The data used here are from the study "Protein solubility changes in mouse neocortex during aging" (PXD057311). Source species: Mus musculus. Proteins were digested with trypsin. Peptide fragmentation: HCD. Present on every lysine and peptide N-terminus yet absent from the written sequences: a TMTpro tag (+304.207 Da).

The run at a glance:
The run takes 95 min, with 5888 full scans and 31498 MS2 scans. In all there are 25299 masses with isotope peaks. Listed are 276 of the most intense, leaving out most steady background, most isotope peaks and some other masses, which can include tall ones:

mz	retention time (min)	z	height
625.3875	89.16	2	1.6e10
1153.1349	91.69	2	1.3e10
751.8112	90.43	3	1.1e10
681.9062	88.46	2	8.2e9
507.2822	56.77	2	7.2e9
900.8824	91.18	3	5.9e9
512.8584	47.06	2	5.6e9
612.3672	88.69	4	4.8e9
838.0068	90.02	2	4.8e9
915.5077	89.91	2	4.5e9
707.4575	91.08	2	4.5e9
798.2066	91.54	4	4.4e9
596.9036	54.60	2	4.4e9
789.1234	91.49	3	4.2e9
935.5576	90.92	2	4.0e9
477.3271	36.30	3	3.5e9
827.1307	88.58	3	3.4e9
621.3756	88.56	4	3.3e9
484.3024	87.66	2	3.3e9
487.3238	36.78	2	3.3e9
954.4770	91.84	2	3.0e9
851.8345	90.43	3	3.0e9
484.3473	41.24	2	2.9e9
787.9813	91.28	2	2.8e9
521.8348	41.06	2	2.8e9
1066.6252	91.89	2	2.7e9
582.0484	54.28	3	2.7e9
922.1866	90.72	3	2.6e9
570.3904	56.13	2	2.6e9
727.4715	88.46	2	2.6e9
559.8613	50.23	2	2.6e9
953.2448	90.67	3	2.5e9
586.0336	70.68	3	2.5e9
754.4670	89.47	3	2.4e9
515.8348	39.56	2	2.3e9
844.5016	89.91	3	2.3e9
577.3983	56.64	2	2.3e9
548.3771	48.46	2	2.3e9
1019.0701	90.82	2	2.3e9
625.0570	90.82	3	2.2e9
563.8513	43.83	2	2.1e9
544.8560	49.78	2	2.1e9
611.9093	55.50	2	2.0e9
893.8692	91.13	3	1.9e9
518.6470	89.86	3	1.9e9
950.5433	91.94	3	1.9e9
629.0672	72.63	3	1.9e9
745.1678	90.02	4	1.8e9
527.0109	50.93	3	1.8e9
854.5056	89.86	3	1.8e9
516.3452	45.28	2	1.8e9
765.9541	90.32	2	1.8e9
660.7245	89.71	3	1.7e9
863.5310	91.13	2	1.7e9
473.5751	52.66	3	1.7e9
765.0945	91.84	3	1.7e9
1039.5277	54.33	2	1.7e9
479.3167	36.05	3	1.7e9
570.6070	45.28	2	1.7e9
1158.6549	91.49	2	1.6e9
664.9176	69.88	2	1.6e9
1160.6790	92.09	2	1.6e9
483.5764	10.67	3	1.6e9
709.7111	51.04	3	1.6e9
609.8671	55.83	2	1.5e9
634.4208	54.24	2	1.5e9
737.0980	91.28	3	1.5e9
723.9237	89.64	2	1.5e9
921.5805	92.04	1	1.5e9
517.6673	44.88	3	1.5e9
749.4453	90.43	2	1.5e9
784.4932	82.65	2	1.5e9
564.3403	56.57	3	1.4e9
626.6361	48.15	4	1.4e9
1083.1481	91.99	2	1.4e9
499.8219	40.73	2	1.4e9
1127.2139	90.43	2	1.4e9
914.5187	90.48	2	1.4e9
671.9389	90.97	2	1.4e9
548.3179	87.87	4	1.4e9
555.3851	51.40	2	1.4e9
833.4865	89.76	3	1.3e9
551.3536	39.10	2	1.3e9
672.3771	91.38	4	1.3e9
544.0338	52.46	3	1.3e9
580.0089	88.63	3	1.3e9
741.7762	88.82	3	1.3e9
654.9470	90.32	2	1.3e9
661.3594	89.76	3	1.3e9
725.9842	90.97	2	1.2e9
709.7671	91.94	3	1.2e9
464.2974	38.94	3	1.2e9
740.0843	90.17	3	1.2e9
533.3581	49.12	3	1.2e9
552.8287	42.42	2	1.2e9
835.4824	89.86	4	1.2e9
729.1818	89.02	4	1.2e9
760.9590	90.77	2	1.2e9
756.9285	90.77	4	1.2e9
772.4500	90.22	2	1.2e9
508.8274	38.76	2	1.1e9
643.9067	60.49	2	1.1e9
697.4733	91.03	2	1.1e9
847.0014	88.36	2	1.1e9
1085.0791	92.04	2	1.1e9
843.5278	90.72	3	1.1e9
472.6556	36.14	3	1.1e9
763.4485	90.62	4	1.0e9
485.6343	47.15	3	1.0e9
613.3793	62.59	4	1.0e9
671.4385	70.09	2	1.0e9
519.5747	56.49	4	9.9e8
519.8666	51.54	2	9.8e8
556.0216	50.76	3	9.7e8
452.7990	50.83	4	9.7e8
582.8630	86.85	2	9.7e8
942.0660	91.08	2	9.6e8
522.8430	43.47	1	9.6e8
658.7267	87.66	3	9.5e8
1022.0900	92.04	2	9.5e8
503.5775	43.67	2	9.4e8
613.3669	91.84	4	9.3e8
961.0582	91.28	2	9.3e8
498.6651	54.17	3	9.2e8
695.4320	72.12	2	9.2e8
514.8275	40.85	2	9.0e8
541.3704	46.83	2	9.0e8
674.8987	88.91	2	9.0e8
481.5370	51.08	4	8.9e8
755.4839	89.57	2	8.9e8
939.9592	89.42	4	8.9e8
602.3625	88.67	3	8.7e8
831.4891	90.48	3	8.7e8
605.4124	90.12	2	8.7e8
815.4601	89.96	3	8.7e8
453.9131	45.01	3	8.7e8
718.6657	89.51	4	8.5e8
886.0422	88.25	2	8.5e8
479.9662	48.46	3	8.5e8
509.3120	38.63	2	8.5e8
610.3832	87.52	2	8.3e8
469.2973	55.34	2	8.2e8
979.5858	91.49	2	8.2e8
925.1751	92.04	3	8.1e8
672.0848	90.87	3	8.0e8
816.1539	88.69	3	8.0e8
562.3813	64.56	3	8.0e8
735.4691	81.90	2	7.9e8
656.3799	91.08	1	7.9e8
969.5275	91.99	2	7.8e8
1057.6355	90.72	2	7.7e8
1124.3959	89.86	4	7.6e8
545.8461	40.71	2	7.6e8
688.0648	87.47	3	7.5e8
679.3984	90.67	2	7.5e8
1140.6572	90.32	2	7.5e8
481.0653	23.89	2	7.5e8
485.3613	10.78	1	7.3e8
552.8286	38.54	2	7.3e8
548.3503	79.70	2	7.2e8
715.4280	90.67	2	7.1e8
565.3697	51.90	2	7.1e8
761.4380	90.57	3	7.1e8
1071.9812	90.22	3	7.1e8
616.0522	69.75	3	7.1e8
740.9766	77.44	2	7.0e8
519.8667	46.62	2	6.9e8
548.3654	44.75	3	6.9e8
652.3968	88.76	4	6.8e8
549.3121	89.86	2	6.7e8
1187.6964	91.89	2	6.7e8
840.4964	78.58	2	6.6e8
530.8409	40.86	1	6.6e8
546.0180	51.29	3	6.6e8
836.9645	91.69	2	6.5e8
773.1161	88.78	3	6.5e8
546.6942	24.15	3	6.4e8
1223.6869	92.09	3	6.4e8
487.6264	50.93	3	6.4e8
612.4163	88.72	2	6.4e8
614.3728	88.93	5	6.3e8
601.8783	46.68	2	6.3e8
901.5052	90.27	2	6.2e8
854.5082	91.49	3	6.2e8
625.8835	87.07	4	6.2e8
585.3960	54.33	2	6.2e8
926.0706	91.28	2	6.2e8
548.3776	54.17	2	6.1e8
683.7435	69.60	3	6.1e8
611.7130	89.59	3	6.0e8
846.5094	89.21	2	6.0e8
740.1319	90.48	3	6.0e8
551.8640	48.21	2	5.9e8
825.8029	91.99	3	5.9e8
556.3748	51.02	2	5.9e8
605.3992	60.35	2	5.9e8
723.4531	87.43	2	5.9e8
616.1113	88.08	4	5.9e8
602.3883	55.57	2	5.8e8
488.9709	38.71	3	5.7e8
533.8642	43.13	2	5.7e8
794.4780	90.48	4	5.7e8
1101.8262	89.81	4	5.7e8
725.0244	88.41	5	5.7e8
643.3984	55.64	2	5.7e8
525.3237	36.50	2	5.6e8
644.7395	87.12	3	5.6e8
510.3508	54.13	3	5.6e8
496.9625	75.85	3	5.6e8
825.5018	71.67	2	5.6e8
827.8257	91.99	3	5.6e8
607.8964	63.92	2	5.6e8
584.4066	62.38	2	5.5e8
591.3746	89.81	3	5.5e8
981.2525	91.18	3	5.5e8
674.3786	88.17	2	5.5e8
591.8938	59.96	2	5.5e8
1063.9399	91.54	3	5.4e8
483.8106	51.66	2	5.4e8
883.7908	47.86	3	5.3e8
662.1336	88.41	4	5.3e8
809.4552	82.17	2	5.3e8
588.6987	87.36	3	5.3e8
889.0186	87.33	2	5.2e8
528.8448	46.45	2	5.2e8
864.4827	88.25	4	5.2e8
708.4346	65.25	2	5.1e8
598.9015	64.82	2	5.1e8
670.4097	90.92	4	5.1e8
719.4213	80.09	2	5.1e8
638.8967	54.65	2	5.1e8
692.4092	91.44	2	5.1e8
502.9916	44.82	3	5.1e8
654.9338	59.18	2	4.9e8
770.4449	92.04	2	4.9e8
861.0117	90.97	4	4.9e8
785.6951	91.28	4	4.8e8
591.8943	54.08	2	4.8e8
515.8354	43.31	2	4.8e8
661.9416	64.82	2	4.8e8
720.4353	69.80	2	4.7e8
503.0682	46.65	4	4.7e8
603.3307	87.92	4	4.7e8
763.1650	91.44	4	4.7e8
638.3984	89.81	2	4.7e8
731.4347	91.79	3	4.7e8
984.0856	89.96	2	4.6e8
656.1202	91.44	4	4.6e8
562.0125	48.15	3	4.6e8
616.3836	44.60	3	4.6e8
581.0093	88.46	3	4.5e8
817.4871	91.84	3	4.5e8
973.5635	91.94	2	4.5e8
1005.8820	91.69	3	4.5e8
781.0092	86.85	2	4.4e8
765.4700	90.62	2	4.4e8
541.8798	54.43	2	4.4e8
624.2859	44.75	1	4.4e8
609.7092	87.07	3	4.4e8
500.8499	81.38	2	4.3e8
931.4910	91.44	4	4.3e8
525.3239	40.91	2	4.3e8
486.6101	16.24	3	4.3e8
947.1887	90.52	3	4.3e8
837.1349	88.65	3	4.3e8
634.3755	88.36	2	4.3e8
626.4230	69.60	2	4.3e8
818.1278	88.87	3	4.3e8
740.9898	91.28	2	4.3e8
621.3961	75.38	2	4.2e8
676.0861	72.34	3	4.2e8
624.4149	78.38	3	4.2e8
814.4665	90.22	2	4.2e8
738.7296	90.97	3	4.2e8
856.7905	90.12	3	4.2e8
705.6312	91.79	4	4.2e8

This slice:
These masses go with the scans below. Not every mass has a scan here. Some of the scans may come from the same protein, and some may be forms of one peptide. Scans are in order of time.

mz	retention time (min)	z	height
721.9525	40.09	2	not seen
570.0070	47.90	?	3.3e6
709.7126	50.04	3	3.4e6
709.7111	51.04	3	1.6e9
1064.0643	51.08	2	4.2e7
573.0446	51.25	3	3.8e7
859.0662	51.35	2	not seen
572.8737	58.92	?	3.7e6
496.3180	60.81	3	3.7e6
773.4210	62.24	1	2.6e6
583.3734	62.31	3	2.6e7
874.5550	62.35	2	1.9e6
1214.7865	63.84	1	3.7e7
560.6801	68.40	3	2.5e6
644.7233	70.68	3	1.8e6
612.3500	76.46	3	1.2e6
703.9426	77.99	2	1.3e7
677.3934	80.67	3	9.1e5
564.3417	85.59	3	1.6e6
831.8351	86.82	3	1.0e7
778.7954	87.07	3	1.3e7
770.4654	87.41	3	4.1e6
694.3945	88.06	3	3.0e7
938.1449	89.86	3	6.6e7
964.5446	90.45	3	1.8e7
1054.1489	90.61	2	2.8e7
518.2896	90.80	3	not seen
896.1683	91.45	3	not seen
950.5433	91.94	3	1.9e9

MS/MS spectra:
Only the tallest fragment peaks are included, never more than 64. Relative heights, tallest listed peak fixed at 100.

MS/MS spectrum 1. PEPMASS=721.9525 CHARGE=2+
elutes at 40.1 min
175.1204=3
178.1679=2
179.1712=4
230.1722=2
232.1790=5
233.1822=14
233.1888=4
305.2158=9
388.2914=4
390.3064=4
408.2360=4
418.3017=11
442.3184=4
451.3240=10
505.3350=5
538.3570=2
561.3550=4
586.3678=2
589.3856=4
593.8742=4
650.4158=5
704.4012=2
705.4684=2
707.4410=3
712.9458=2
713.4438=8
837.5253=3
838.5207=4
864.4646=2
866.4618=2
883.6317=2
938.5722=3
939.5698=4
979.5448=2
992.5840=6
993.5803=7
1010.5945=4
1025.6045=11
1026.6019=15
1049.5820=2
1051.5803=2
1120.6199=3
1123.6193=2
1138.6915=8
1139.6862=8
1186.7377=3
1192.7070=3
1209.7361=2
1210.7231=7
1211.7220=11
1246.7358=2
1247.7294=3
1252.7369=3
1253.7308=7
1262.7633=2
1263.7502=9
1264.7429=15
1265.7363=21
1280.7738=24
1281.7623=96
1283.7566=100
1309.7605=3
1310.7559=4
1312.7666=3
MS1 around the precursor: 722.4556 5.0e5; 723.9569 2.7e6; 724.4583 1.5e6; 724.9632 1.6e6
Fragment annotation: 451.3240 [y1 +K]; 538.3570 [y2 +S]; 837.5253 [y4 +WI]; 938.5722 [y5 +T]; 1025.6045 [y6 +S]; 418.3017 [b1 +L]; 505.3350 [b2 +S]; 992.5840 [b6]; 390.3064 [a1]; 712.9458 [prec-H2O++]; 713.4438 [prec-NH3++]; 305.2158 [tag ion]; 993.5803 [b6 iso1]
Best candidate: LSTWISK
Probability correct: 90%
Protein: Sodium-coupled monocarboxylate transporter 2 (Slc5a12, Q49B93)

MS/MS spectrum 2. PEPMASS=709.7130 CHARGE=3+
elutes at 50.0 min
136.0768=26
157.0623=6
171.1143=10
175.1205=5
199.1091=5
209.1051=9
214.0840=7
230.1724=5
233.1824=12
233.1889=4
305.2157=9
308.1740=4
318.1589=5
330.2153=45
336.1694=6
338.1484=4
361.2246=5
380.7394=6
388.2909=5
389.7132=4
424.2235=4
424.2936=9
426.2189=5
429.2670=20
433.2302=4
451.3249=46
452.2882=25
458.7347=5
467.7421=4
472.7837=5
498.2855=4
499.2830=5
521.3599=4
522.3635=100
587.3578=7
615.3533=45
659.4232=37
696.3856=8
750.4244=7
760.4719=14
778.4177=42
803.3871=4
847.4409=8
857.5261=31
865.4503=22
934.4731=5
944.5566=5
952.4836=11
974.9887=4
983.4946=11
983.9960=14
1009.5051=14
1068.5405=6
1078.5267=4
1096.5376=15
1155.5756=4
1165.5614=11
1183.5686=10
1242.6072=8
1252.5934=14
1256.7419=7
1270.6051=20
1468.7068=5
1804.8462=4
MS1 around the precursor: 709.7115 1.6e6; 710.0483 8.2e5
Fragment annotation: 451.3249 [y1 +K]; 522.3635 [y2 +A]; 659.4232 [y3 +H]; 330.2153 [y3++]; 760.4719 [y4 +T]; 380.7394 [y4++]; 857.5261 [y5 +P]; 429.2670 [y5++]; 944.5566 [y6 +S]; 472.7837 [y6++]; 452.2882 [b1 +F]; 615.3533 [b2 +Y]; 778.4177 [b3 +Y]; 865.4503 [b4 +S]; 952.4836 [b5 +S]; 1009.5051 [b6 +G]; 1096.5376 [b7 +S]; 1183.5686 [b8 +S]; 1270.6051 [b9 +S]; 1468.7068 [b11 +PT]; 803.3871 [b12++ +H]; 847.4409 [b4-H2O]; 934.4731 [b5-H2O]; 1078.5267 [b7-H2O]; 1165.5614 [b8-H2O]; 1252.5934 [b9-H2O]; 424.2936 [a1]; 587.3578 [a2]; 750.4244 [a3]; 1068.5405 [a7]; 1155.5756 [a8]; 1242.6072 [a9]; 171.1143 [int(PT-CO)]; 199.1091 [int(PT)]; 209.1051 [int(HA)]; 318.1589 [int(PTH-H2O)]; 336.1694 [int(PTH)]; 136.0768 [immonium Y]; 305.2157 [tag ion]
Best candidate: FYYSSGSSSPTHAK
Probability correct: 99%
Protein: Claudin-11 (Cldn11, Q60771)

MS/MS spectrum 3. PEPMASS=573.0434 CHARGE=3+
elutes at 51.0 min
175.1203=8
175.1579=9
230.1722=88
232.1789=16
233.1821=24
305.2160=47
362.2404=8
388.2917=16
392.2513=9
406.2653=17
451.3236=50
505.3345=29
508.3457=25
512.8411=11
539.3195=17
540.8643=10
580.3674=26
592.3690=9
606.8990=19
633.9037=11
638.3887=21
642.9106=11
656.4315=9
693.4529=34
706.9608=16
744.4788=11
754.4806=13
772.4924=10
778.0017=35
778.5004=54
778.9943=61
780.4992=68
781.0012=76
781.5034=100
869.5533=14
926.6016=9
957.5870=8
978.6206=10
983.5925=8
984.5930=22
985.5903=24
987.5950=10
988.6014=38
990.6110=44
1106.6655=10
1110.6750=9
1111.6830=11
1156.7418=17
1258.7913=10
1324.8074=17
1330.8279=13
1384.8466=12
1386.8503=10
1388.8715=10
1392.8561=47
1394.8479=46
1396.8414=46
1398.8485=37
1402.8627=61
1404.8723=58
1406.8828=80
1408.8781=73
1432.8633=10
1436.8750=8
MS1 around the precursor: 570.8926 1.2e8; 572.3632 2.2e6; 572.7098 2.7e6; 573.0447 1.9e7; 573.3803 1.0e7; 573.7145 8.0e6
Fragment annotation: 451.3236 [y1 +K]; 580.3674 [y2 +E]; 693.4529 [y3 +L]; 606.8990 [y5++ +SK]; 656.4315 [y6++ +V]; 406.2653 [b1 +T]; 505.3345 [b2 +V]; 592.3690 [b3 +S]; 512.8411 [b4++ +K]; 633.9037 [b6++ +LE]; 305.2160 [tag ion]
Best candidate: TVSKLEK
Probability correct: 90%
Protein: Tropomyosin alpha-4 chain (Tpm4, Q6IRU2)

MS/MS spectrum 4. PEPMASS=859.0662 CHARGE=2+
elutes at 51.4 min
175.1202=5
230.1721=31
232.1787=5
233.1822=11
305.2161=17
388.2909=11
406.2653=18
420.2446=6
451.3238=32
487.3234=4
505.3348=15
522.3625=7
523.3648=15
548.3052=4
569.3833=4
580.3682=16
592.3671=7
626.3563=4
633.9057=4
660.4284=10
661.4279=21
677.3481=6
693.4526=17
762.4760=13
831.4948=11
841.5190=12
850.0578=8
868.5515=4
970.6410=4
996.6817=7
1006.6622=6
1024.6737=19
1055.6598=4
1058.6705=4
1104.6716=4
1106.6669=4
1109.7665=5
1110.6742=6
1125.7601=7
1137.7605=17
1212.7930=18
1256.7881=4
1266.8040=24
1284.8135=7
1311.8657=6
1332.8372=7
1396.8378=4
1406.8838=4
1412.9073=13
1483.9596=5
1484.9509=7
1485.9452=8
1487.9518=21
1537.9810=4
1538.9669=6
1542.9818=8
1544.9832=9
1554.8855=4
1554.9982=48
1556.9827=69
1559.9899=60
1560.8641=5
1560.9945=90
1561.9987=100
The same neutral mass as scan 3, in a different charge state and at about the same time. Recurring here: that scan's b1, b2, b3, b6++, y1, y2 and y3.
Fragment annotation: 451.3238 [y1 +K]; 580.3682 [y2 +E]; 693.4526 [y3 +L]; 1125.7601 [y4 +K]; 1212.7930 [y5 +S]; 1311.8657 [y6 +V]; 406.2653 [b1 +T]; 505.3348 [b2 +V]; 592.3671 [b3 +S]; 1024.6737 [b4 +K]; 1137.7605 [b5 +L]; 569.3833 [b5++]; 1266.8040 [b6 +E]; 633.9057 [b6++]; 487.3234 [b2-H2O]; 1006.6622 [b4-H2O]; 996.6817 [a4]; 1109.7665 [a5]; 850.0578 [prec-H2O++]; 762.4760 [int(SKLE)]; 305.2161 [tag ion]
Best candidate: TVSKLEK
Probability correct: 99%
Protein: Tropomyosin alpha-4 chain (Tpm4, Q6IRU2)

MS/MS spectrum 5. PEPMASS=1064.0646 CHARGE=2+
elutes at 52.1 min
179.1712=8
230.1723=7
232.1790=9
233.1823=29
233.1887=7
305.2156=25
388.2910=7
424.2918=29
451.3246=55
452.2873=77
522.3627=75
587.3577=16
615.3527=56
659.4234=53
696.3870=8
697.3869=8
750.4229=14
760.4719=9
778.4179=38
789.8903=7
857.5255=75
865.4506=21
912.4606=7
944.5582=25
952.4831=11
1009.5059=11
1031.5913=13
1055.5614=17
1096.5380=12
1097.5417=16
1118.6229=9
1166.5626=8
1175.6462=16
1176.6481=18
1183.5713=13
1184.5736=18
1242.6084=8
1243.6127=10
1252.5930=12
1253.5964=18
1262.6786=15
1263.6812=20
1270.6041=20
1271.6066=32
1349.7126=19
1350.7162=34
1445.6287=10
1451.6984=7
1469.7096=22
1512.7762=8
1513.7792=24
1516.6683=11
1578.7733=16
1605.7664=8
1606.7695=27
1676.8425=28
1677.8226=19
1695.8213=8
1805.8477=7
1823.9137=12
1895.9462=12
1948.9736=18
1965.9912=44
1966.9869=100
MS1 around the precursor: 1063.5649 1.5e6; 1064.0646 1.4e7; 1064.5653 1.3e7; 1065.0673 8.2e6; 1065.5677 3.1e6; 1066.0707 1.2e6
Same neutral mass as scan 2, in a different charge state, but 2 min later. Recurring here: scan 2's b8, b9, y1, y2, y3, y4, y5 and y6.
Fragment annotation: 451.3246 [y1 +K]; 522.3627 [y2 +A]; 659.4234 [y3 +H]; 760.4719 [y4 +T]; 857.5255 [y5 +P]; 944.5582 [y6 +S]; 1031.5913 [y7 +S]; 1118.6229 [y8 +S]; 1175.6462 [y9 +G]; 1262.6786 [y10 +S]; 1349.7126 [y11 +S]; 1512.7762 [y12 +Y]; 452.2873 [b1 +F]; 615.3527 [b2 +Y]; 778.4179 [b3 +Y]; 865.4506 [b4 +S]; 952.4831 [b5 +S]; 1009.5059 [b6 +G]; 1096.5380 [b7 +S]; 1183.5713 [b8 +S]; 1270.6041 [b9 +S]; 1605.7664 [b12 +PTH]; 1252.5930 [b9-H2O]; 424.2918 [a1]; 587.3577 [a2]; 750.4229 [a3]; 1242.6084 [a9]; 305.2156 [tag ion]; 1097.5417 [b7 iso1]; 1176.6481 [y9 iso1]; 1184.5736 [b8 iso1]; 1243.6127 [a9 iso1]; 1253.5964 [b9-H2O iso1]; 1263.6812 [y10 iso1]
Best candidate: FYYSSGSSSPTHAK
Probability correct: 99%
Protein: Claudin-11 (Cldn11, Q60771)

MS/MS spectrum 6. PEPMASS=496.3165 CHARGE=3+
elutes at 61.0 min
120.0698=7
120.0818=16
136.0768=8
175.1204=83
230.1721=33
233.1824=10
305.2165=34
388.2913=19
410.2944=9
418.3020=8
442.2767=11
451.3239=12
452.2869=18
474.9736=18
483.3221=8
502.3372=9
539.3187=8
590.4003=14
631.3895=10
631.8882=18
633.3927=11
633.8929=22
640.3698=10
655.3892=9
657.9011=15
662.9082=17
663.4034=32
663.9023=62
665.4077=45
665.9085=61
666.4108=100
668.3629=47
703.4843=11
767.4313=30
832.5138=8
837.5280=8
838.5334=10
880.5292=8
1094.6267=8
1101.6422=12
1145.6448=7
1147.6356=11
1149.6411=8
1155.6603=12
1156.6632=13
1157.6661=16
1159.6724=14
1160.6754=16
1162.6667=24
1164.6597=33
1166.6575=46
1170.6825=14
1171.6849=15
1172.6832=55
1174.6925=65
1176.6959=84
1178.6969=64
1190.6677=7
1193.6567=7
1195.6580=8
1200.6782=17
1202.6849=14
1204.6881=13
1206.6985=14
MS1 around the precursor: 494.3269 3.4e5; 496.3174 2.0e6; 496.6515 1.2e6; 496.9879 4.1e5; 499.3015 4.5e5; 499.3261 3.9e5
Fragment annotation: 175.1204 [y1 +R]; 410.2944 [y4++ +VLK]; 452.2869 [b1 +F]; 539.3187 [b2 +S]; 668.3629 [b3 +E]; 767.4313 [b4 +V]; 590.4003 [y2-NH3]; 703.4843 [y3-NH3]; 640.3698 [a3]; 120.0818 [immonium F]; 305.2165 [tag ion]
Best candidate: FSEVLKR
Probability correct: 95%
Protein: Creatine kinase B-type (Ckb, Q04447)

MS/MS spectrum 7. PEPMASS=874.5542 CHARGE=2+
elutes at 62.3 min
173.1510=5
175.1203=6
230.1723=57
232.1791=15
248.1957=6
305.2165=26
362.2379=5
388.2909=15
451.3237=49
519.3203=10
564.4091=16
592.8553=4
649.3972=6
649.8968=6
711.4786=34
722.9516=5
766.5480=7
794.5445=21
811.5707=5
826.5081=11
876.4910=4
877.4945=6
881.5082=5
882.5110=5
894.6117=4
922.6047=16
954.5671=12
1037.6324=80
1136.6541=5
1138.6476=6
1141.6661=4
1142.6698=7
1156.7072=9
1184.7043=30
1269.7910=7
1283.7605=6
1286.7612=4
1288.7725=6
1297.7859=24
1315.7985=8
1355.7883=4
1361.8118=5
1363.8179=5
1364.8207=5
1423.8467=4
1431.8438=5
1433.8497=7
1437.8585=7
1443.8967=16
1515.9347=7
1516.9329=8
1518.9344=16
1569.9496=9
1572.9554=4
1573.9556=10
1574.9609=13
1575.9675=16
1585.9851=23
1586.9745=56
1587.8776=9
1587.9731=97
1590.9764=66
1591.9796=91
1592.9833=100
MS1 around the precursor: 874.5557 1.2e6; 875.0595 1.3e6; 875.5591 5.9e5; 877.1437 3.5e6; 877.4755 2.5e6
Fragment annotation: 451.3237 [y1 +K]; 564.4091 [y2 +L]; 711.4786 [y3 +F]; 826.5081 [y4 +D]; 954.5671 [y5 +Q]; 362.2379 [b1 +G]; 794.5445 [b2 +K]; 922.6047 [b3 +Q]; 1037.6324 [b4 +D]; 519.3203 [b4++]; 1184.7043 [b5 +F]; 592.8553 [b5++]; 1297.7859 [b6 +L]; 649.3972 [b6++]; 766.5480 [a2]; 894.6117 [a3]; 1156.7072 [a5]; 1269.7910 [a6]; 305.2165 [tag ion]; 649.8968 [b6++ iso1]
Best candidate: GKQDFLK
Probability correct: 99%
Protein: E3 SUMO-protein ligase RanBP2 (Ranbp2, Q9ERU9)

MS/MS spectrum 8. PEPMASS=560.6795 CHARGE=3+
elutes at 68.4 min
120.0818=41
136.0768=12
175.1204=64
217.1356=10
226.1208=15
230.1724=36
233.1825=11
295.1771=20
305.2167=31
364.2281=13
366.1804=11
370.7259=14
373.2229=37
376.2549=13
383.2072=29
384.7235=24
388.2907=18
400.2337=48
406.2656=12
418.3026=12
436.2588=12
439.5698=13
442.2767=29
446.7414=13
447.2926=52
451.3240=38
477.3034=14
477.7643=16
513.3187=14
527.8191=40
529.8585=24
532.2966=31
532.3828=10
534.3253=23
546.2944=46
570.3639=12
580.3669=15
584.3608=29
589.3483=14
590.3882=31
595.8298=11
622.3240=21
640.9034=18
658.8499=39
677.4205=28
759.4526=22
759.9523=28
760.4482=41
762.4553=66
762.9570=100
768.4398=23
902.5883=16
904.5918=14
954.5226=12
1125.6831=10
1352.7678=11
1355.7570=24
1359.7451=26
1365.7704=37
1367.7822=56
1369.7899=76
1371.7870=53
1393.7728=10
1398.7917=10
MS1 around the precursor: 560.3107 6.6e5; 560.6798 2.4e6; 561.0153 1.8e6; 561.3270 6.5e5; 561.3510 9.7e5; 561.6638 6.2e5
Fragment annotation: 175.1204 [y1 +R]; 400.2337 [y3 +PQ]; 513.3187 [y4 +L]; 529.8585 [y6++ +KI]; 436.2588 [b1 +M]; 622.3240 [b3 +AD]; 527.8191 [b4++ +K]; 584.3608 [b5++ +I]; 640.9034 [b6++ +L]; 383.2072 [y3-NH3]; 305.2167 [tag ion]
Best candidate: MADKILPQR
Probability correct: 99%
Protein: SWI/SNF-related matrix-associated actin-dependent regulator of chromatin subfamily D member 1 (Smarcd1, Q61466) (or a close relative)

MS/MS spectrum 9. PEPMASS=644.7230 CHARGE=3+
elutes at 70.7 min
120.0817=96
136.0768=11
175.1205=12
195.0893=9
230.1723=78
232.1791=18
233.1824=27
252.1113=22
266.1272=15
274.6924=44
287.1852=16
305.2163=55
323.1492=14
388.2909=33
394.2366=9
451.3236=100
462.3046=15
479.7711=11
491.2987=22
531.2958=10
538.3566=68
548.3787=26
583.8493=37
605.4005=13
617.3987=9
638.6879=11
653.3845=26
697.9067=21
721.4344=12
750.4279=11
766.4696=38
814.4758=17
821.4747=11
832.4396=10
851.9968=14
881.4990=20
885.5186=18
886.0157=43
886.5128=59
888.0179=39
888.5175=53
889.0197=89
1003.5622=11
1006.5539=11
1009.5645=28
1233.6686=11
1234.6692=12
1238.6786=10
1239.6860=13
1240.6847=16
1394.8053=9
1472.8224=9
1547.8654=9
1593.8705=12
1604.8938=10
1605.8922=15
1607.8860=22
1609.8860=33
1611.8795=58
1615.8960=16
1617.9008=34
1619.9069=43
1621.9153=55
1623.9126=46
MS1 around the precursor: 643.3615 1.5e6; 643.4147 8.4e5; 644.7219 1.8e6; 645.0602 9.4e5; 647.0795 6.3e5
Fragment annotation: 451.3236 [y1 +K]; 538.3566 [y2 +S]; 653.3845 [y3 +D]; 766.4696 [y4 +L]; 881.4990 [y5 +D]; 1009.5645 [y6 +Q]; 721.4344 [y7++ +K]; 491.2987 [b1 +W]; 462.3046 [b2++ +K]; 583.8493 [b4++ +QD]; 1394.8053 [b6 +LD]; 697.9067 [b6++]; 305.2163 [tag ion]
Best candidate: WKQDLDSK
Probability correct: 99%
Protein: Ras-related protein Rab-7L1 (Rab29, Q91YQ1)

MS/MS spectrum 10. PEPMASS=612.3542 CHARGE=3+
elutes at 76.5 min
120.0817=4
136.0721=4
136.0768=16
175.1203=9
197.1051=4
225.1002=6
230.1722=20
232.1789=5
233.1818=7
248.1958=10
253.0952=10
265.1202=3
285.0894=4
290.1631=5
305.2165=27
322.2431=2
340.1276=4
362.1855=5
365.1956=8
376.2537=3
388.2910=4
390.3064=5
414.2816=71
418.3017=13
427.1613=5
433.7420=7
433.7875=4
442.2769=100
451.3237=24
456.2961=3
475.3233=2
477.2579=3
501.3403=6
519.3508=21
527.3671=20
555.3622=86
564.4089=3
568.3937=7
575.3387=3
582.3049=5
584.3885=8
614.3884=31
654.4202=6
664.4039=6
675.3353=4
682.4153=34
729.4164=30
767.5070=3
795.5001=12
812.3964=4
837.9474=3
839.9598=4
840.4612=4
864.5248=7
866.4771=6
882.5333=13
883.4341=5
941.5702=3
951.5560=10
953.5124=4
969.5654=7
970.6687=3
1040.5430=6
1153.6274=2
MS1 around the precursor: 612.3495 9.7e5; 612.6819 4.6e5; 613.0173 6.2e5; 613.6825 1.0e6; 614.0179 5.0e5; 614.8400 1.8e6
Fragment annotation: 451.3237 [y1 +K]; 614.3884 [y2 +Y]; 729.4164 [y3 +D]; 866.4771 [y4 +H]; 433.7420 [y4++]; 953.5124 [y5 +S]; 477.2579 [y5++]; 1040.5430 [y6 +S]; 1153.6274 [y7 +L]; 418.3017 [b1 +L]; 519.3508 [b2 +T]; 682.4153 [b3 +Y]; 795.5001 [b4 +L]; 882.5333 [b5 +S]; 969.5654 [b6 +S]; 501.3403 [b2-H2O]; 664.4039 [b3-H2O]; 864.5248 [b5-H2O]; 951.5560 [b6-H2O]; 390.3064 [a1]; 654.4202 [a3]; 767.5070 [a4]; 941.5702 [a6]; 340.1276 [int(SHD)]; 427.1613 [int(SSHD)]; 136.0768 [immonium Y]; 305.2165 [tag ion]
Best candidate: LTYLSSHDYK
Probability correct: 90%
Protein: Target of rapamycin complex 2 subunit MAPKAP1 (Mapkap1, Q8BKH7)

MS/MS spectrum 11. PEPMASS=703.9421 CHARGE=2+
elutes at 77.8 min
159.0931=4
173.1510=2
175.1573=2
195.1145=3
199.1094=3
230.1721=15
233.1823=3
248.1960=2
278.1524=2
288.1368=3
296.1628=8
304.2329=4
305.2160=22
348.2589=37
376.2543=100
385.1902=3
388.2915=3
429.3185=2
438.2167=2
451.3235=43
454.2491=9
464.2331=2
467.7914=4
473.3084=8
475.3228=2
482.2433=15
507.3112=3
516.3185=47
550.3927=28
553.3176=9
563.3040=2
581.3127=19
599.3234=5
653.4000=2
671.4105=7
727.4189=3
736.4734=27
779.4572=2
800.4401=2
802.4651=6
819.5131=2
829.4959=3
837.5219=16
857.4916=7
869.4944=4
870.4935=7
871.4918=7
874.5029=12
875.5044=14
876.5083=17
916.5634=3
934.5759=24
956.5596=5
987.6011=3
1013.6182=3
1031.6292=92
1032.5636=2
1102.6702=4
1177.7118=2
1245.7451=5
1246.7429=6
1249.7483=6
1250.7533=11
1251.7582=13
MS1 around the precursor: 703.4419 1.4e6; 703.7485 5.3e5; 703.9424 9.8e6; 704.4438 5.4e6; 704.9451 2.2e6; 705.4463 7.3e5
Fragment annotation: 451.3235 [y1 +K]; 550.3927 [y2 +V]; 736.4734 [y3 +W]; 837.5219 [y4 +T]; 934.5759 [y5 +P]; 467.7914 [y5++]; 1031.6292 [y6 +P]; 516.3185 [y6++]; 376.2543 [b1 +A]; 473.3084 [b2 +P]; 671.4105 [b4 +PT]; 857.4916 [b5 +W]; 956.5596 [b6 +V]; 819.5131 [y4-H2O]; 916.5634 [y5-H2O]; 1013.6182 [y6-H2O]; 507.3112 [y6-H2O++]; 653.4000 [b4-H2O]; 348.2589 [a1]; 829.4959 [a5]; 195.1145 [int(PP)]; 199.1094 [int(PT)]; 278.1524 [int(PPT-H2O)]; 288.1368 [int(TW)]; 296.1628 [int(PPT)]; 385.1902 [int(PTW)]; 482.2433 [int(PPTW)]; 581.3127 [int(PPTWV)]; 159.0931 [immonium W]; 305.2160 [tag ion]
Best candidate: APPTWVK
Probability correct: 99%
Protein: (Lyso)-N-acylphosphatidylethanolamine lipase (Abhd4, Q8VD66)

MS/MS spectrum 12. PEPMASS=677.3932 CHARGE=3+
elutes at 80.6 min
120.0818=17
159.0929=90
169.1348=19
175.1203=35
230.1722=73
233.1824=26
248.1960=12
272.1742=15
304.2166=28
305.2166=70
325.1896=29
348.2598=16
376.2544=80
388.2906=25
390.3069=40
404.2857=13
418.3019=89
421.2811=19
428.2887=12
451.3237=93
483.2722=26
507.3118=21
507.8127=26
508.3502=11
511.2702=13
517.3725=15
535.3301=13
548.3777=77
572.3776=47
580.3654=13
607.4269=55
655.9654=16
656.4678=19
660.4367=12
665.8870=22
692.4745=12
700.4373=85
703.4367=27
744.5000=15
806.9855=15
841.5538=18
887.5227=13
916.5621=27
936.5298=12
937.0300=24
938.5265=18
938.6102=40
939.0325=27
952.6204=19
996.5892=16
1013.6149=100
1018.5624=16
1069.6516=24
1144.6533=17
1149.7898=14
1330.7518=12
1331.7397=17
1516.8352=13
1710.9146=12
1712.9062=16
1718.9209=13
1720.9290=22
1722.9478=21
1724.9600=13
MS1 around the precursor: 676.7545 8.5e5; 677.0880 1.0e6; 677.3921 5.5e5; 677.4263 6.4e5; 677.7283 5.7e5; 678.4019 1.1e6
Fragment annotation: 175.1203 [y1 +R]; 607.4269 [y2 +K]; 304.2166 [y2++]; 916.5621 [y5 +PPD]; 1013.6149 [y6 +P]; 507.3118 [y6++]; 1144.6533 [y7 +M]; 376.2544 [b1 +A]; 572.3776 [b3 +PV]; 700.4373 [b4 +Q]; 996.5892 [y6-NH3]; 348.2598 [a1]; 325.1896 [int(PVQ)]; 511.2702 [int(PVQW)]; 159.0929 [immonium W]; 305.2166 [tag ion]
Best candidate: APVQWMPPPDKR
Probability correct: 99%
Protein: BTB/POZ domain-containing protein KCTD8 (Kctd8, Q50H33)

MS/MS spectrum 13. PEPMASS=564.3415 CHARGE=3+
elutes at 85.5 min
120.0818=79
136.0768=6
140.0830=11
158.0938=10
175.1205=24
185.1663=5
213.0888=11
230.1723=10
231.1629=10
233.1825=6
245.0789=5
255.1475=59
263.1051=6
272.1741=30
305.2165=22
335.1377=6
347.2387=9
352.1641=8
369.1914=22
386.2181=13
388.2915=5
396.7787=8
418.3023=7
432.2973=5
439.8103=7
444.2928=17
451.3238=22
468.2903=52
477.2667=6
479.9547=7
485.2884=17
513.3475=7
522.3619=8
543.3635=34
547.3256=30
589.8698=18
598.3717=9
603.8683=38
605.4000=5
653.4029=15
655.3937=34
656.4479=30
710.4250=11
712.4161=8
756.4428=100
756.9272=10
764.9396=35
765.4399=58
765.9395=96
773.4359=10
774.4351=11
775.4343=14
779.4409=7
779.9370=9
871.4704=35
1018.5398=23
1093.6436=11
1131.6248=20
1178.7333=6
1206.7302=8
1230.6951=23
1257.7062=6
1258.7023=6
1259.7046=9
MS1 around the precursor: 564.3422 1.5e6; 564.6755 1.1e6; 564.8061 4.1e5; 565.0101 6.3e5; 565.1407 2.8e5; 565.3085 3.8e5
Fragment annotation: 175.1205 [y1 +R]; 272.1741 [y2 +P]; 386.2181 [y3 +N]; 485.2884 [y4 +V]; 598.3717 [y5 +L]; 655.3937 [y6 +G]; 756.4428 [y7 +T]; 871.4704 [y8 +D]; 1018.5398 [y9 +F]; 1131.6248 [y10 +L]; 1230.6951 [y11 +V]; 231.1629 [b1++ +R]; 468.2903 [b5++]; 1093.6436 [b7 +TG]; 547.3256 [b7++]; 1206.7302 [b8 +L]; 603.8683 [b8++]; 653.4029 [b9++ +V]; 710.4250 [b10++ +N]; 158.0938 [y1-NH3]; 255.1475 [y2-NH3]; 369.1914 [y3-NH3]; 543.3635 [b2-NH3]; 656.4479 [b3-NH3]; 1178.7333 [a8]; 263.1051 [int(FD)]; 120.0818 [immonium F]; 305.2165 [tag ion]
Best candidate: RVLFDTGLVNPR
Probability correct: 99%
Protein: Nidogen-1 (Nid1, P10493)

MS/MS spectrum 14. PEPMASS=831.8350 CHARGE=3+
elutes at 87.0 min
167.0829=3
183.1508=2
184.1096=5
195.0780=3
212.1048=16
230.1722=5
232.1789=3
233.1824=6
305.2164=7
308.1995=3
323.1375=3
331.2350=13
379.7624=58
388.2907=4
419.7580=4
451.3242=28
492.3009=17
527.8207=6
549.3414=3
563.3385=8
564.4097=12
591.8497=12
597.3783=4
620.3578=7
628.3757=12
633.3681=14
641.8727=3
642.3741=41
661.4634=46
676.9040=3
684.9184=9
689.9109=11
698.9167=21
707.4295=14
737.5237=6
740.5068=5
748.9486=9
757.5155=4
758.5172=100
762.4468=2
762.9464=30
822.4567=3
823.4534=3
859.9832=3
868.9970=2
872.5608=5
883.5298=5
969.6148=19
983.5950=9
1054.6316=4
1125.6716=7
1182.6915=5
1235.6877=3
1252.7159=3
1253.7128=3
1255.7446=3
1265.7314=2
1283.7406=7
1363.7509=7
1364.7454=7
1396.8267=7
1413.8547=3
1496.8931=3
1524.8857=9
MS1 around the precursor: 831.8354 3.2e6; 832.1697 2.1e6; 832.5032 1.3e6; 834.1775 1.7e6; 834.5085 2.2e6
Fragment annotation: 451.3242 [y1 +K]; 564.4097 [y2 +L]; 661.4634 [y3 +P]; 331.2350 [y3++]; 758.5172 [y4 +P]; 379.7624 [y4++]; 872.5608 [y5 +N]; 969.6148 [y6 +P]; 549.3414 [y7++ +Q]; 684.9184 [y10++ +GTL]; 737.5237 [b1 +K]; 983.5950 [b3 +MD]; 492.3009 [b3++]; 1054.6316 [b4 +A]; 527.8207 [b4++]; 1125.6716 [b5 +A]; 563.3385 [b5++]; 1182.6915 [b6 +G]; 591.8497 [b6++]; 1283.7406 [b7 +T]; 642.3741 [b7++]; 1396.8267 [b8 +L]; 698.9167 [b8++]; 1524.8857 [b9 +Q]; 762.9464 [b9++]; 740.5068 [y4-H2O]; 1265.7314 [b7-H2O]; 633.3681 [b7-H2O++]; 689.9109 [b8-H2O++]; 859.9832 [b11-NH3++]; 1255.7446 [a7]; 1496.8931 [a9]; 184.1096 [int(PN-CO)]; 212.1048 [int(PN)]; 308.1995 [int(PPL)]; 305.2164 [tag ion]
Best candidate: KMDAAGTLQPNPPLK
Probability correct: 99%
Protein: TNF receptor-associated factor 3 (Traf3, Q60803)

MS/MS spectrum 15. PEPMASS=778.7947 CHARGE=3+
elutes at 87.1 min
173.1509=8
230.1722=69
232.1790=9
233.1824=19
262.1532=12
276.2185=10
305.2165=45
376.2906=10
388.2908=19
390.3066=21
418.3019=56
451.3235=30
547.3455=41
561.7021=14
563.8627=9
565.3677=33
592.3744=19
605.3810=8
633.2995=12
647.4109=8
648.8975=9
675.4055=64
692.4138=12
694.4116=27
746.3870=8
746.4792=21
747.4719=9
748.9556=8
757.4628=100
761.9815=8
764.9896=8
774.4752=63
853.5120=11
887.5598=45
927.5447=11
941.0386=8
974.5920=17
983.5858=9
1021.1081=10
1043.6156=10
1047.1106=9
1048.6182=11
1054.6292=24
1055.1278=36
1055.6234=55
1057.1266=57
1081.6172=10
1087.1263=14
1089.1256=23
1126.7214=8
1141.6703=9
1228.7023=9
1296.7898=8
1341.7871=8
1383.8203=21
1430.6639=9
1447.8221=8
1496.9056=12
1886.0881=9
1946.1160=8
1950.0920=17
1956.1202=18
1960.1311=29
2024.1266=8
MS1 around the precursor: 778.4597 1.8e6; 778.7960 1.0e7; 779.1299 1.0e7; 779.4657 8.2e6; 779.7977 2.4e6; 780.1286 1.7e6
Fragment annotation: 451.3235 [y1 +K]; 565.3677 [y2 +N]; 694.4116 [y3 +E]; 1126.7214 [y4 +K]; 563.8627 [y4++]; 1447.8221 [y7 +SSM[Oxidation]]; 418.3019 [b1 +L]; 547.3455 [b2 +E]; 675.4055 [b3 +Q]; 774.4752 [b4 +V]; 887.5598 [b5 +L]; 974.5920 [b6 +S]; 1296.7898 [y6-CH4SO]; 1383.8203 [y7-CH4SO]; 1496.9056 [y8-CH4SO]; 1043.6156 [b7-H2O]; 390.3066 [a1]; 647.4109 [a3]; 746.4792 [a4]; 757.4628 [prec-CH4SO+++]; 305.2165 [tag ion]
Best candidate: LEQVLSSM[Oxidation]KENK
Probability correct: 99%
Protein: Isocitrate dehydrogenase [NAD] subunit, mitochondrial (Idh3b, Q91VA7)

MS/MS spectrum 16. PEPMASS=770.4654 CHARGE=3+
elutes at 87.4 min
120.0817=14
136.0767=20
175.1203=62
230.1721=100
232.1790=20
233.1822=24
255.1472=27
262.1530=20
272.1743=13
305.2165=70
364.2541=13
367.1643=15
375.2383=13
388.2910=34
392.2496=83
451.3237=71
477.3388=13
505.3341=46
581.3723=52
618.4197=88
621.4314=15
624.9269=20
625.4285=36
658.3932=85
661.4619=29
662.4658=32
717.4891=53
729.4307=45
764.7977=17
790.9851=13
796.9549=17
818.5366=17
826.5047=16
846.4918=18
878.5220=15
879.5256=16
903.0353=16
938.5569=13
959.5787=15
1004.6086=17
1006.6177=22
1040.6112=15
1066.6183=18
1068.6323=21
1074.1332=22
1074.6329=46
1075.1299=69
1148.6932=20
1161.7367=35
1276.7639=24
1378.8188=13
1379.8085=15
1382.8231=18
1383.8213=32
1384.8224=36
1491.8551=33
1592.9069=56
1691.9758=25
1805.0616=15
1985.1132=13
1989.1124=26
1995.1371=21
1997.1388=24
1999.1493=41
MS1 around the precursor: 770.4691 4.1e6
Fragment annotation: 175.1203 [y1 +R]; 262.1530 [y2 +S]; 375.2383 [y3 +I]; 658.3932 [y6 +PSV]; 729.4307 [y7 +A]; 1161.7367 [y8 +K]; 581.3723 [y8++]; 1276.7639 [y9 +D]; 1491.8551 [y11 +SQ]; 1592.9069 [y12 +T]; 796.9549 [y12++]; 1691.9758 [y13 +V]; 846.4918 [y13++]; 1805.0616 [y14 +L]; 903.0353 [y14++]; 959.5787 [y15++ +I]; 392.2496 [b1 +S]; 505.3341 [b2 +I]; 618.4197 [b3 +L]; 717.4891 [b4 +V]; 818.5366 [b5 +T]; 790.9851 [b9++]; 826.5047 [b10++ +A]; 364.2541 [a1]; 477.3388 [a2]; 764.7977 [prec-NH3+++]; 305.2165 [tag ion]
Best candidate: SILVTSQDKAPSVISR
Probability correct: 99%
Protein: Ral guanine nucleotide dissociation stimulator-like 2 (Rgl2, Q61193)

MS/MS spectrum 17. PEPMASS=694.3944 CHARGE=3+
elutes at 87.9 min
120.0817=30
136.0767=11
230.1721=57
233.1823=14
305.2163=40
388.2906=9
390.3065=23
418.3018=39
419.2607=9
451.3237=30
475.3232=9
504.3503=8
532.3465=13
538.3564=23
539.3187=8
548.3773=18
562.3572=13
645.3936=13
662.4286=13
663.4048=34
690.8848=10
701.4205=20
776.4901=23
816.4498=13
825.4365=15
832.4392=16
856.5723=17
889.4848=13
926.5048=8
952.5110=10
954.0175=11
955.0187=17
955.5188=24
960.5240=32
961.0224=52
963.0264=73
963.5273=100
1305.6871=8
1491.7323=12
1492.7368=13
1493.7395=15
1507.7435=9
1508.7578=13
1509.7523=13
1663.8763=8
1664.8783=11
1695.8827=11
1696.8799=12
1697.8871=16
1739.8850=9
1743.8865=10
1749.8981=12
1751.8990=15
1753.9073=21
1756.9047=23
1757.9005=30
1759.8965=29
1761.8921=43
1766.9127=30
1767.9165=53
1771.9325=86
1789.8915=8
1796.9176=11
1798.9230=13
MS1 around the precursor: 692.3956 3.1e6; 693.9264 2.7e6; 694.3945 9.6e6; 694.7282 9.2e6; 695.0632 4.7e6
Fragment annotation: 451.3237 [y1 +K]; 538.3564 [y2 +S]; 701.4205 [y3 +Y]; 816.4498 [y4 +D]; 1305.6871 [y8]; 1663.8763 [y12]; 832.4392 [y12++]; 418.3018 [b1 +I]; 475.3232 [b2 +G]; 562.3572 [b3 +S]; 663.4048 [b4 +T]; 776.4901 [b5 +I]; 690.8848 [b10++]; 955.5188 [y5-NH3]; 645.3936 [b4-H2O]; 390.3065 [a1]; 120.0817 [immonium F]; 136.0767 [immonium Y]; 305.2163 [tag ion]; 1664.8783 [y12 iso1]
Best candidate: IGSTIFGERDYSK
Probability correct: 99%
Protein: Pyridoxal phosphate homeostasis protein (Plpbp, Q9Z2Y8)

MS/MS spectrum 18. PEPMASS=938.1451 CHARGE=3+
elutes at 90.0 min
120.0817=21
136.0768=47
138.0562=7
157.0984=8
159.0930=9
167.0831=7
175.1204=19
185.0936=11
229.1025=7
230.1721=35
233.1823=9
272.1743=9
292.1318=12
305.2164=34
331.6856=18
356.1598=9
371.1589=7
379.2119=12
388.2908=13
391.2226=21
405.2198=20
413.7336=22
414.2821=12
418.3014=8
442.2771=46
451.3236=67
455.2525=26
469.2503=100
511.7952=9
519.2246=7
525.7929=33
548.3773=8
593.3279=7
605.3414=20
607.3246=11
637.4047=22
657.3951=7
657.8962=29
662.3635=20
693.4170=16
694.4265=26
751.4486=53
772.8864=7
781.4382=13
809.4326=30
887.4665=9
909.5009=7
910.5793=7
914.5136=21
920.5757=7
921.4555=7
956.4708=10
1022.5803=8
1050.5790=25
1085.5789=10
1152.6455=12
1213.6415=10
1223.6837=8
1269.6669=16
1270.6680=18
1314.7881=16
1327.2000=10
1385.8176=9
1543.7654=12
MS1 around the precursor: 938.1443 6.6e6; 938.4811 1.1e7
Fragment annotation: 451.3236 [y1 +K]; 637.4047 [y2 +W]; 694.4265 [y3 +G]; 751.4486 [y4 +G]; 914.5136 [y5 +Y]; 1085.5789 [y7 +GN]; 1269.6669 [y9 +PS]; 442.2771 [b1 +H]; 605.3414 [b2 +Y]; 662.3635 [b3 +G]; 331.6856 [b3++]; 809.4326 [b4 +F]; 405.2198 [b4++]; 469.2503 [b5++ +Q]; 1050.5790 [b6 +L]; 525.7929 [b6++]; 1213.6415 [b7 +Y]; 607.3246 [b7++]; 1543.7654 [b10 +QSD]; 414.2821 [a1]; 781.4382 [a4]; 1022.5803 [a6]; 157.0984 [int(PS-CO)]; 167.0831 [int(PS-H2O)]; 185.0936 [int(PS)]; 292.1318 [int(YQ)]; 356.1598 [int(PSGN)]; 519.2246 [int(PSGNY)]; 120.0817 [immonium F]; 136.0768 [immonium Y]; 159.0930 [immonium W]; 305.2164 [tag ion]; 1270.6680 [y9 iso1]
Best candidate: HYGFQLYQSDPSGNYGGWK
Probability correct: 99%
Protein: Proteasome subunit alpha type-4 (Psma4, Q9R1P0)

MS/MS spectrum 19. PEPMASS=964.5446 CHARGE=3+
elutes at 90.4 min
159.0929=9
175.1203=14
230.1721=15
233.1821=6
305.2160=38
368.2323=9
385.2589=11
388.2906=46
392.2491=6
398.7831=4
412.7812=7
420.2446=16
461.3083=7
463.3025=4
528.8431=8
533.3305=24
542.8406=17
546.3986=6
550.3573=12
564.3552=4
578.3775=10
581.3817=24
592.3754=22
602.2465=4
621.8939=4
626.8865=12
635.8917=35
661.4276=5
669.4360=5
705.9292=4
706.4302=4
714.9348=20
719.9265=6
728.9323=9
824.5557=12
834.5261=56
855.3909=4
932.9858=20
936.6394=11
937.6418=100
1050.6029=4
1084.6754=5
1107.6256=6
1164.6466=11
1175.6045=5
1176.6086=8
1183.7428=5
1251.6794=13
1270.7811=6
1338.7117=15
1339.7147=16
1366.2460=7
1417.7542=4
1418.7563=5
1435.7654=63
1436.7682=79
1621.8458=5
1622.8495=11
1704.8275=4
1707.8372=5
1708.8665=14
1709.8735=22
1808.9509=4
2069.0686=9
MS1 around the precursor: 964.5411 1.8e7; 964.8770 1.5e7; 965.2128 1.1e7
Fragment annotation: 175.1203 [y1 +R]; 385.2589 [y3 +PL]; 581.3817 [y5 +PV]; 834.5261 [y8 +PGV]; 1050.6029 [y10 +SE]; 1107.6256 [y11 +G]; 1164.6466 [y12 +G]; 1251.6794 [y13 +S]; 1338.7117 [y14 +S]; 1435.7654 [y15 +P]; 1621.8458 [y16 +W]; 1708.8665 [y17 +S]; 392.2491 [b1 +S]; 824.5557 [b2 +K]; 412.7812 [b2++]; 461.3083 [b3++ +P]; 1084.6754 [b4 +Y]; 542.8406 [b4++]; 1183.7428 [b5 +V]; 592.3754 [b5++]; 1270.7811 [b6 +S]; 635.8917 [b6++]; 728.9323 [b7++ +W]; 368.2323 [y3-NH3]; 564.3552 [y5-NH3]; 1417.7542 [y15-H2O]; 626.8865 [b6-H2O++]; 719.9265 [b7-H2O++]; 159.0929 [immonium W]; 305.2160 [tag ion]; 1339.7147 [y14 iso1]; 1418.7563 [y15-H2O iso1]; 1436.7682 [y15 iso1]; 1709.8735 [y17 iso1]
Best candidate: SKPYVSWPSSGGSEPGVPVPLR
Probability correct: 99%
Protein: Serine/threonine-protein kinase MRCK beta (Cdc42bpb, Q7TT50)

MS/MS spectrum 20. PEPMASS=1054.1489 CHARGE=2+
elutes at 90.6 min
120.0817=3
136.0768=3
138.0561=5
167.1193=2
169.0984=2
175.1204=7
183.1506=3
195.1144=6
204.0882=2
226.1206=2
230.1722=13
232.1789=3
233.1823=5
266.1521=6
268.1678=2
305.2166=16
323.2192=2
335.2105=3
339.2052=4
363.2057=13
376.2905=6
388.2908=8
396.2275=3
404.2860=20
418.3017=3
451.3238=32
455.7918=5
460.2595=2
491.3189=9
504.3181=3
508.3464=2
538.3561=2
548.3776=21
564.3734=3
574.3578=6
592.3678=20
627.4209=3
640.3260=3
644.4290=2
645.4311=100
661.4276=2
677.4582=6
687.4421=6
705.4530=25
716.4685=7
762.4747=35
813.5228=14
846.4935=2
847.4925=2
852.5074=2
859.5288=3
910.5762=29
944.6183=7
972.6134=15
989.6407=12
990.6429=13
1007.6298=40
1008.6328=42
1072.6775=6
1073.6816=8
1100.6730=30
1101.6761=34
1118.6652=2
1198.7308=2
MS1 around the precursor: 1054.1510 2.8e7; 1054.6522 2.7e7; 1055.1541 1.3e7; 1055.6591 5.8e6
Fragment annotation: 451.3238 [y1 +K]; 548.3776 [y2 +P]; 645.4311 [y3 +P]; 716.4685 [y4 +A]; 813.5228 [y5 +P]; 910.5762 [y6 +P]; 1007.6298 [y7 +P]; 504.3181 [y7++]; 852.5074 [y14++]; 404.2860 [b1 +V]; 491.3189 [b2 +S]; 592.3678 [b3 +T]; 705.4530 [b4 +L]; 762.4747 [b5 +G]; 859.5288 [b6 +P]; 972.6134 [b7 +L]; 1100.6730 [b8 +Q]; 627.4209 [y3-H2O]; 1118.6652 [y8-NH3]; 574.3578 [b3-H2O]; 687.4421 [b4-H2O]; 376.2905 [a1]; 564.3734 [a3]; 677.4582 [a4]; 944.6183 [a7]; 1072.6775 [a8]; 167.1193 [int(PP-CO)]; 169.0984 [int(PA)]; 195.1144 [int(PP)]; 226.1206 [int(QP)]; 266.1521 [int(PPA)]; 268.1678 [int(LGP)]; 339.2052 [int(PLQ)]; 363.2057 [int(PPPA)]; 396.2275 [int(GPLQ)]; 460.2595 [int(PPPAP)]; 305.2166 [tag ion]; 1008.6328 [y7 iso1]; 1073.6816 [a8 iso1]; 1101.6761 [b8 iso1]
Best candidate: VSTLGPLQPPPAPPK
Probability correct: 99%
Protein: Liprin-alpha 4 (Ppfia4, B8QI36)

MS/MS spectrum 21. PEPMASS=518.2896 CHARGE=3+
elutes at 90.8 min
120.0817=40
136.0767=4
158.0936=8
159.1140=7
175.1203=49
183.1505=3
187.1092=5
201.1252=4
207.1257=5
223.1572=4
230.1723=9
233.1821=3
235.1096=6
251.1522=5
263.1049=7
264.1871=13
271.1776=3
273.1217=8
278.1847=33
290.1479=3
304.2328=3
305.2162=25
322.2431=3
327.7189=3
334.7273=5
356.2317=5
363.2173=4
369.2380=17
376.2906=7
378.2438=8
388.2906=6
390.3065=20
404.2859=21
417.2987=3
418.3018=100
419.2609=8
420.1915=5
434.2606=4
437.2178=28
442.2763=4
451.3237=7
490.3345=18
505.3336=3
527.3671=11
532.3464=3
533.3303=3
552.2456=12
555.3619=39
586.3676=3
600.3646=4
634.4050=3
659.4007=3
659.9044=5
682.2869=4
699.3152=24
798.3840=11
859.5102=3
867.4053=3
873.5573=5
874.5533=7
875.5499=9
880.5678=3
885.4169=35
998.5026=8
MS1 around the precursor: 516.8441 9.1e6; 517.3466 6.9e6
Fragment annotation: 175.1203 [y1 +R]; 290.1479 [y2 +D]; 437.2178 [y3 +F]; 552.2456 [y4 +D]; 699.3152 [y5 +F]; 798.3840 [y6 +V]; 885.4169 [y7 +S]; 998.5026 [y8 +L]; 418.3018 [b1 +L]; 555.3619 [b2 +H]; 278.1847 [b2++]; 334.7273 [b3++ +L]; 378.2438 [b4++ +S]; 158.0936 [y1-NH3]; 273.1217 [y2-NH3]; 420.1915 [y3-NH3]; 682.2869 [y5-NH3]; 867.4053 [y7-H2O]; 369.2380 [b4-H2O++]; 390.3065 [a1]; 527.3671 [a2]; 159.1140 [int(SV-CO)]; 187.1092 [int(SV)]; 201.1252 [int(LS)]; 223.1572 [int(HL-CO)]; 235.1096 [int(FD-CO)]; 251.1522 [int(HL)]; 263.1049 [int(FD)]; 120.0817 [immonium F]; 305.2162 [tag ion]
Best candidate: LHLSVFDFDR
Probability correct: 99%
Protein: Synaptotagmin-6 (Syt6, Q9R0N8)

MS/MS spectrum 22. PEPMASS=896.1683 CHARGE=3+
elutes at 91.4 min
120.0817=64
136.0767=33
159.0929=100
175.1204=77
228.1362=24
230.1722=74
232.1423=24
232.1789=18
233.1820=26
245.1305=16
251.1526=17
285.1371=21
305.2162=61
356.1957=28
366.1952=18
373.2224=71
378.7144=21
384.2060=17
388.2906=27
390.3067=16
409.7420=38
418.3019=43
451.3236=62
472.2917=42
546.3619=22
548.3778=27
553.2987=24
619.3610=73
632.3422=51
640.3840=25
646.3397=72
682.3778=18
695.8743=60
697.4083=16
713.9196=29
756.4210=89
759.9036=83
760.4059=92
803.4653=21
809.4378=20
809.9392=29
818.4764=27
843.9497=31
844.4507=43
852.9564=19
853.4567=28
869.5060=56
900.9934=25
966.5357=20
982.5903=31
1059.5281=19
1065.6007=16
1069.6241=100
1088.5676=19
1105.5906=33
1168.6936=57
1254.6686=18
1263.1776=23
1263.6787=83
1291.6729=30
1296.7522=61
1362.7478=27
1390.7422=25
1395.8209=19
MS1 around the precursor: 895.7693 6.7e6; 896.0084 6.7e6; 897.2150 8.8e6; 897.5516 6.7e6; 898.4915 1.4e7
Fragment annotation: 175.1204 [y1 +R]; 373.2224 [y3 +PT]; 472.2917 [y4 +V]; 619.3610 [y5 +F]; 756.4210 [y6 +H]; 378.7144 [y6++]; 869.5060 [y7 +L]; 982.5903 [y8 +L]; 1069.6241 [y9 +S]; 1168.6936 [y10 +V]; 1296.7522 [y11 +Q]; 1395.8209 [y12 +V]; 418.3019 [b1 +L]; 818.4764 [b4 +RED]; 409.7420 [b4++]; 1105.5906 [b7 +EGT]; 553.2987 [b7++]; 1291.6729 [b8 +W]; 646.3397 [b8++]; 1390.7422 [b9 +V]; 695.8743 [b9++]; 759.9036 [b10++ +Q]; 809.4378 [b11++ +V]; 852.9564 [b12++ +S]; 356.1957 [y3-NH3]; 228.1362 [y4-NH3++]; 1088.5676 [b7-NH3]; 843.9497 [b12-H2O++]; 390.3067 [a1]; 1263.6787 [a8]; 1362.7478 [a9]; 251.1526 [int(LH)]; 285.1371 [int(HF)]; 384.2060 [int(HFV)]; 120.0817 [immonium F]; 159.0929 [immonium W]; 305.2162 [tag ion]; 760.4059 [b10++ iso1]; 809.9392 [b11++ iso1]; 844.4507 [b12-H2O++ iso1]; 853.4567 [b12++ iso1]
Best candidate: LREDEGTWVQVSLLHFVPTR
Probability correct: 99%
Protein: Myelin-associated glycoprotein (Mag, P20917)

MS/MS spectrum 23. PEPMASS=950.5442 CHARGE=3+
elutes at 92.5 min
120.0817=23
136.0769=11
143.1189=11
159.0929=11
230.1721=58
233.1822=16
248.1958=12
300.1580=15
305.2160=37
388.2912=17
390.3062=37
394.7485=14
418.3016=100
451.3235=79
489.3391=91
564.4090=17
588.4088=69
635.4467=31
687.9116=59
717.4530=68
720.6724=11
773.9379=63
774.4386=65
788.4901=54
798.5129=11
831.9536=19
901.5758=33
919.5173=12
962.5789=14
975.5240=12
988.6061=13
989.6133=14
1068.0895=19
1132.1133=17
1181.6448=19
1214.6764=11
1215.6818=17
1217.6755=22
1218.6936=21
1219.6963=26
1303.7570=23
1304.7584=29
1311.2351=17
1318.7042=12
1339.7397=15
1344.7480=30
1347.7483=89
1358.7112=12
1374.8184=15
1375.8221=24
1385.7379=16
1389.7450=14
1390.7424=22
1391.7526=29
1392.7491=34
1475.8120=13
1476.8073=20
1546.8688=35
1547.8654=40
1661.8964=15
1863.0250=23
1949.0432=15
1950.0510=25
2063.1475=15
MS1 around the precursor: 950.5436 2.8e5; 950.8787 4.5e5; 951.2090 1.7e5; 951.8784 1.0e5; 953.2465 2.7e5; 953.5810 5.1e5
Fragment annotation: 451.3235 [y1 +K]; 564.4090 [y2 +L]; 635.4467 [y3 +A]; 798.5129 [y4 +Y]; 1374.8184 [y9]; 687.9116 [y9++]; 1546.8688 [y11 +GD]; 773.9379 [y11++]; 1661.8964 [y12 +D]; 1949.0432 [y15 +SSL]; 418.3016 [b1 +L]; 489.3391 [b2 +A]; 588.4088 [b3 +V]; 717.4530 [b4 +E]; 788.4901 [b5 +A]; 901.5758 [b6 +L]; 988.6061 [b7 +S]; 1303.7570 [b10 +SLD]; 1475.8120 [b12 +GD]; 390.3062 [a1]; 300.1580 [int(AVE)]; 136.0769 [immonium Y]; 305.2160 [tag ion]; 774.4386 [y11++ iso1]; 989.6133 [b7 iso1]; 1304.7584 [b10 iso1]; 1375.8221 [y9 iso1]; 1476.8073 [b12 iso1]; 1547.8654 [y11 iso1]; 1950.0510 [y15 iso1]
Best candidate: LAVEALSSLDGDLSGRYYALK
Probability correct: 99%
Protein: Creatine kinase B-type (Ckb, Q04447)

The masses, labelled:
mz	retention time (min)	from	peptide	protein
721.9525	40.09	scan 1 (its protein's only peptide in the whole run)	LSTWISK	Slc5a12 (rests on one peptide)
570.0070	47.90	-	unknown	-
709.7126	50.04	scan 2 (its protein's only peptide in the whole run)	FYYSSGSSSPTHAK	Cldn11 (rests on one peptide)
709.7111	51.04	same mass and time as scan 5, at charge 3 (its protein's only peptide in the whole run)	FYYSSGSSSPTHAK	Cldn11 (rests on one peptide)
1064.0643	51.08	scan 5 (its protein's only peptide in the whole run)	FYYSSGSSSPTHAK	Cldn11 (rests on one peptide)
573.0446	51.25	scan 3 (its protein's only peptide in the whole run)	TVSKLEK	Tpm4 (rests on one peptide)
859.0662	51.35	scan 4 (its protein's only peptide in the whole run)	TVSKLEK	Tpm4 (rests on one peptide)
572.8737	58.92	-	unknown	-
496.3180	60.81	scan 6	FSEVLKR	Ckb
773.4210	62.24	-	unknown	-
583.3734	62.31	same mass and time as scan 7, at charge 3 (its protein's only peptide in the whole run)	GKQDFLK	Ranbp2 (rests on one peptide)
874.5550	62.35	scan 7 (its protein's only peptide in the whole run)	GKQDFLK	Ranbp2 (rests on one peptide)
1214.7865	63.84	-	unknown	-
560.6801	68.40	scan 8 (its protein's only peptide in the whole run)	MADKILPQR	Smarcd1 (or a close relative) (rests on one peptide)
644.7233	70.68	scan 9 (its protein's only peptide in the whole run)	WKQDLDSK	Rab29 (rests on one peptide)
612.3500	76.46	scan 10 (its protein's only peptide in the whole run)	LTYLSSHDYK	Mapkap1 (rests on one peptide)
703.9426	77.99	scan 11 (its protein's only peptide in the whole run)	APPTWVK	Abhd4 (rests on one peptide)
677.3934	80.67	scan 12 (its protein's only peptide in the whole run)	APVQWMPPPDKR	Kctd8 (rests on one peptide)
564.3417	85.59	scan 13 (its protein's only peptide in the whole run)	RVLFDTGLVNPR	Nid1 (rests on one peptide)
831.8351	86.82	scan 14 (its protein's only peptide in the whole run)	KMDAAGTLQPNPPLK	Traf3 (rests on one peptide)
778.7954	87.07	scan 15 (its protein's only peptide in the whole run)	LEQVLSSM[Oxidation]KENK	Idh3b (rests on one peptide)
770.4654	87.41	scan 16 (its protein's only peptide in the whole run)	SILVTSQDKAPSVISR	Rgl2 (rests on one peptide)
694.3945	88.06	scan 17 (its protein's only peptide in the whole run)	IGSTIFGERDYSK	Plpbp (rests on one peptide)
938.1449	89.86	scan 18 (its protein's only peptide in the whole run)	HYGFQLYQSDPSGNYGGWK	Psma4 (rests on one peptide)
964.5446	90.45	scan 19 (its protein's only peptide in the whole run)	SKPYVSWPSSGGSEPGVPVPLR	Cdc42bpb (rests on one peptide)
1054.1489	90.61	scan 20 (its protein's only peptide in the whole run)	VSTLGPLQPPPAPPK	Ppfia4 (rests on one peptide)
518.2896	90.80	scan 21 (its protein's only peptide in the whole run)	LHLSVFDFDR	Syt6 (rests on one peptide)
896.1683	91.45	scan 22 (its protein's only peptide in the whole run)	LREDEGTWVQVSLLHFVPTR	Mag (rests on one peptide)
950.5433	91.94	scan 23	LAVEALSSLDGDLSGRYYALK	Ckb

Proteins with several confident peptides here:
- Scans 6 and 23: 2 peptides of Creatine kinase B-type (Ckb, Q04447). These scans cover residues 157-177 and 308-314 of its 381 residues.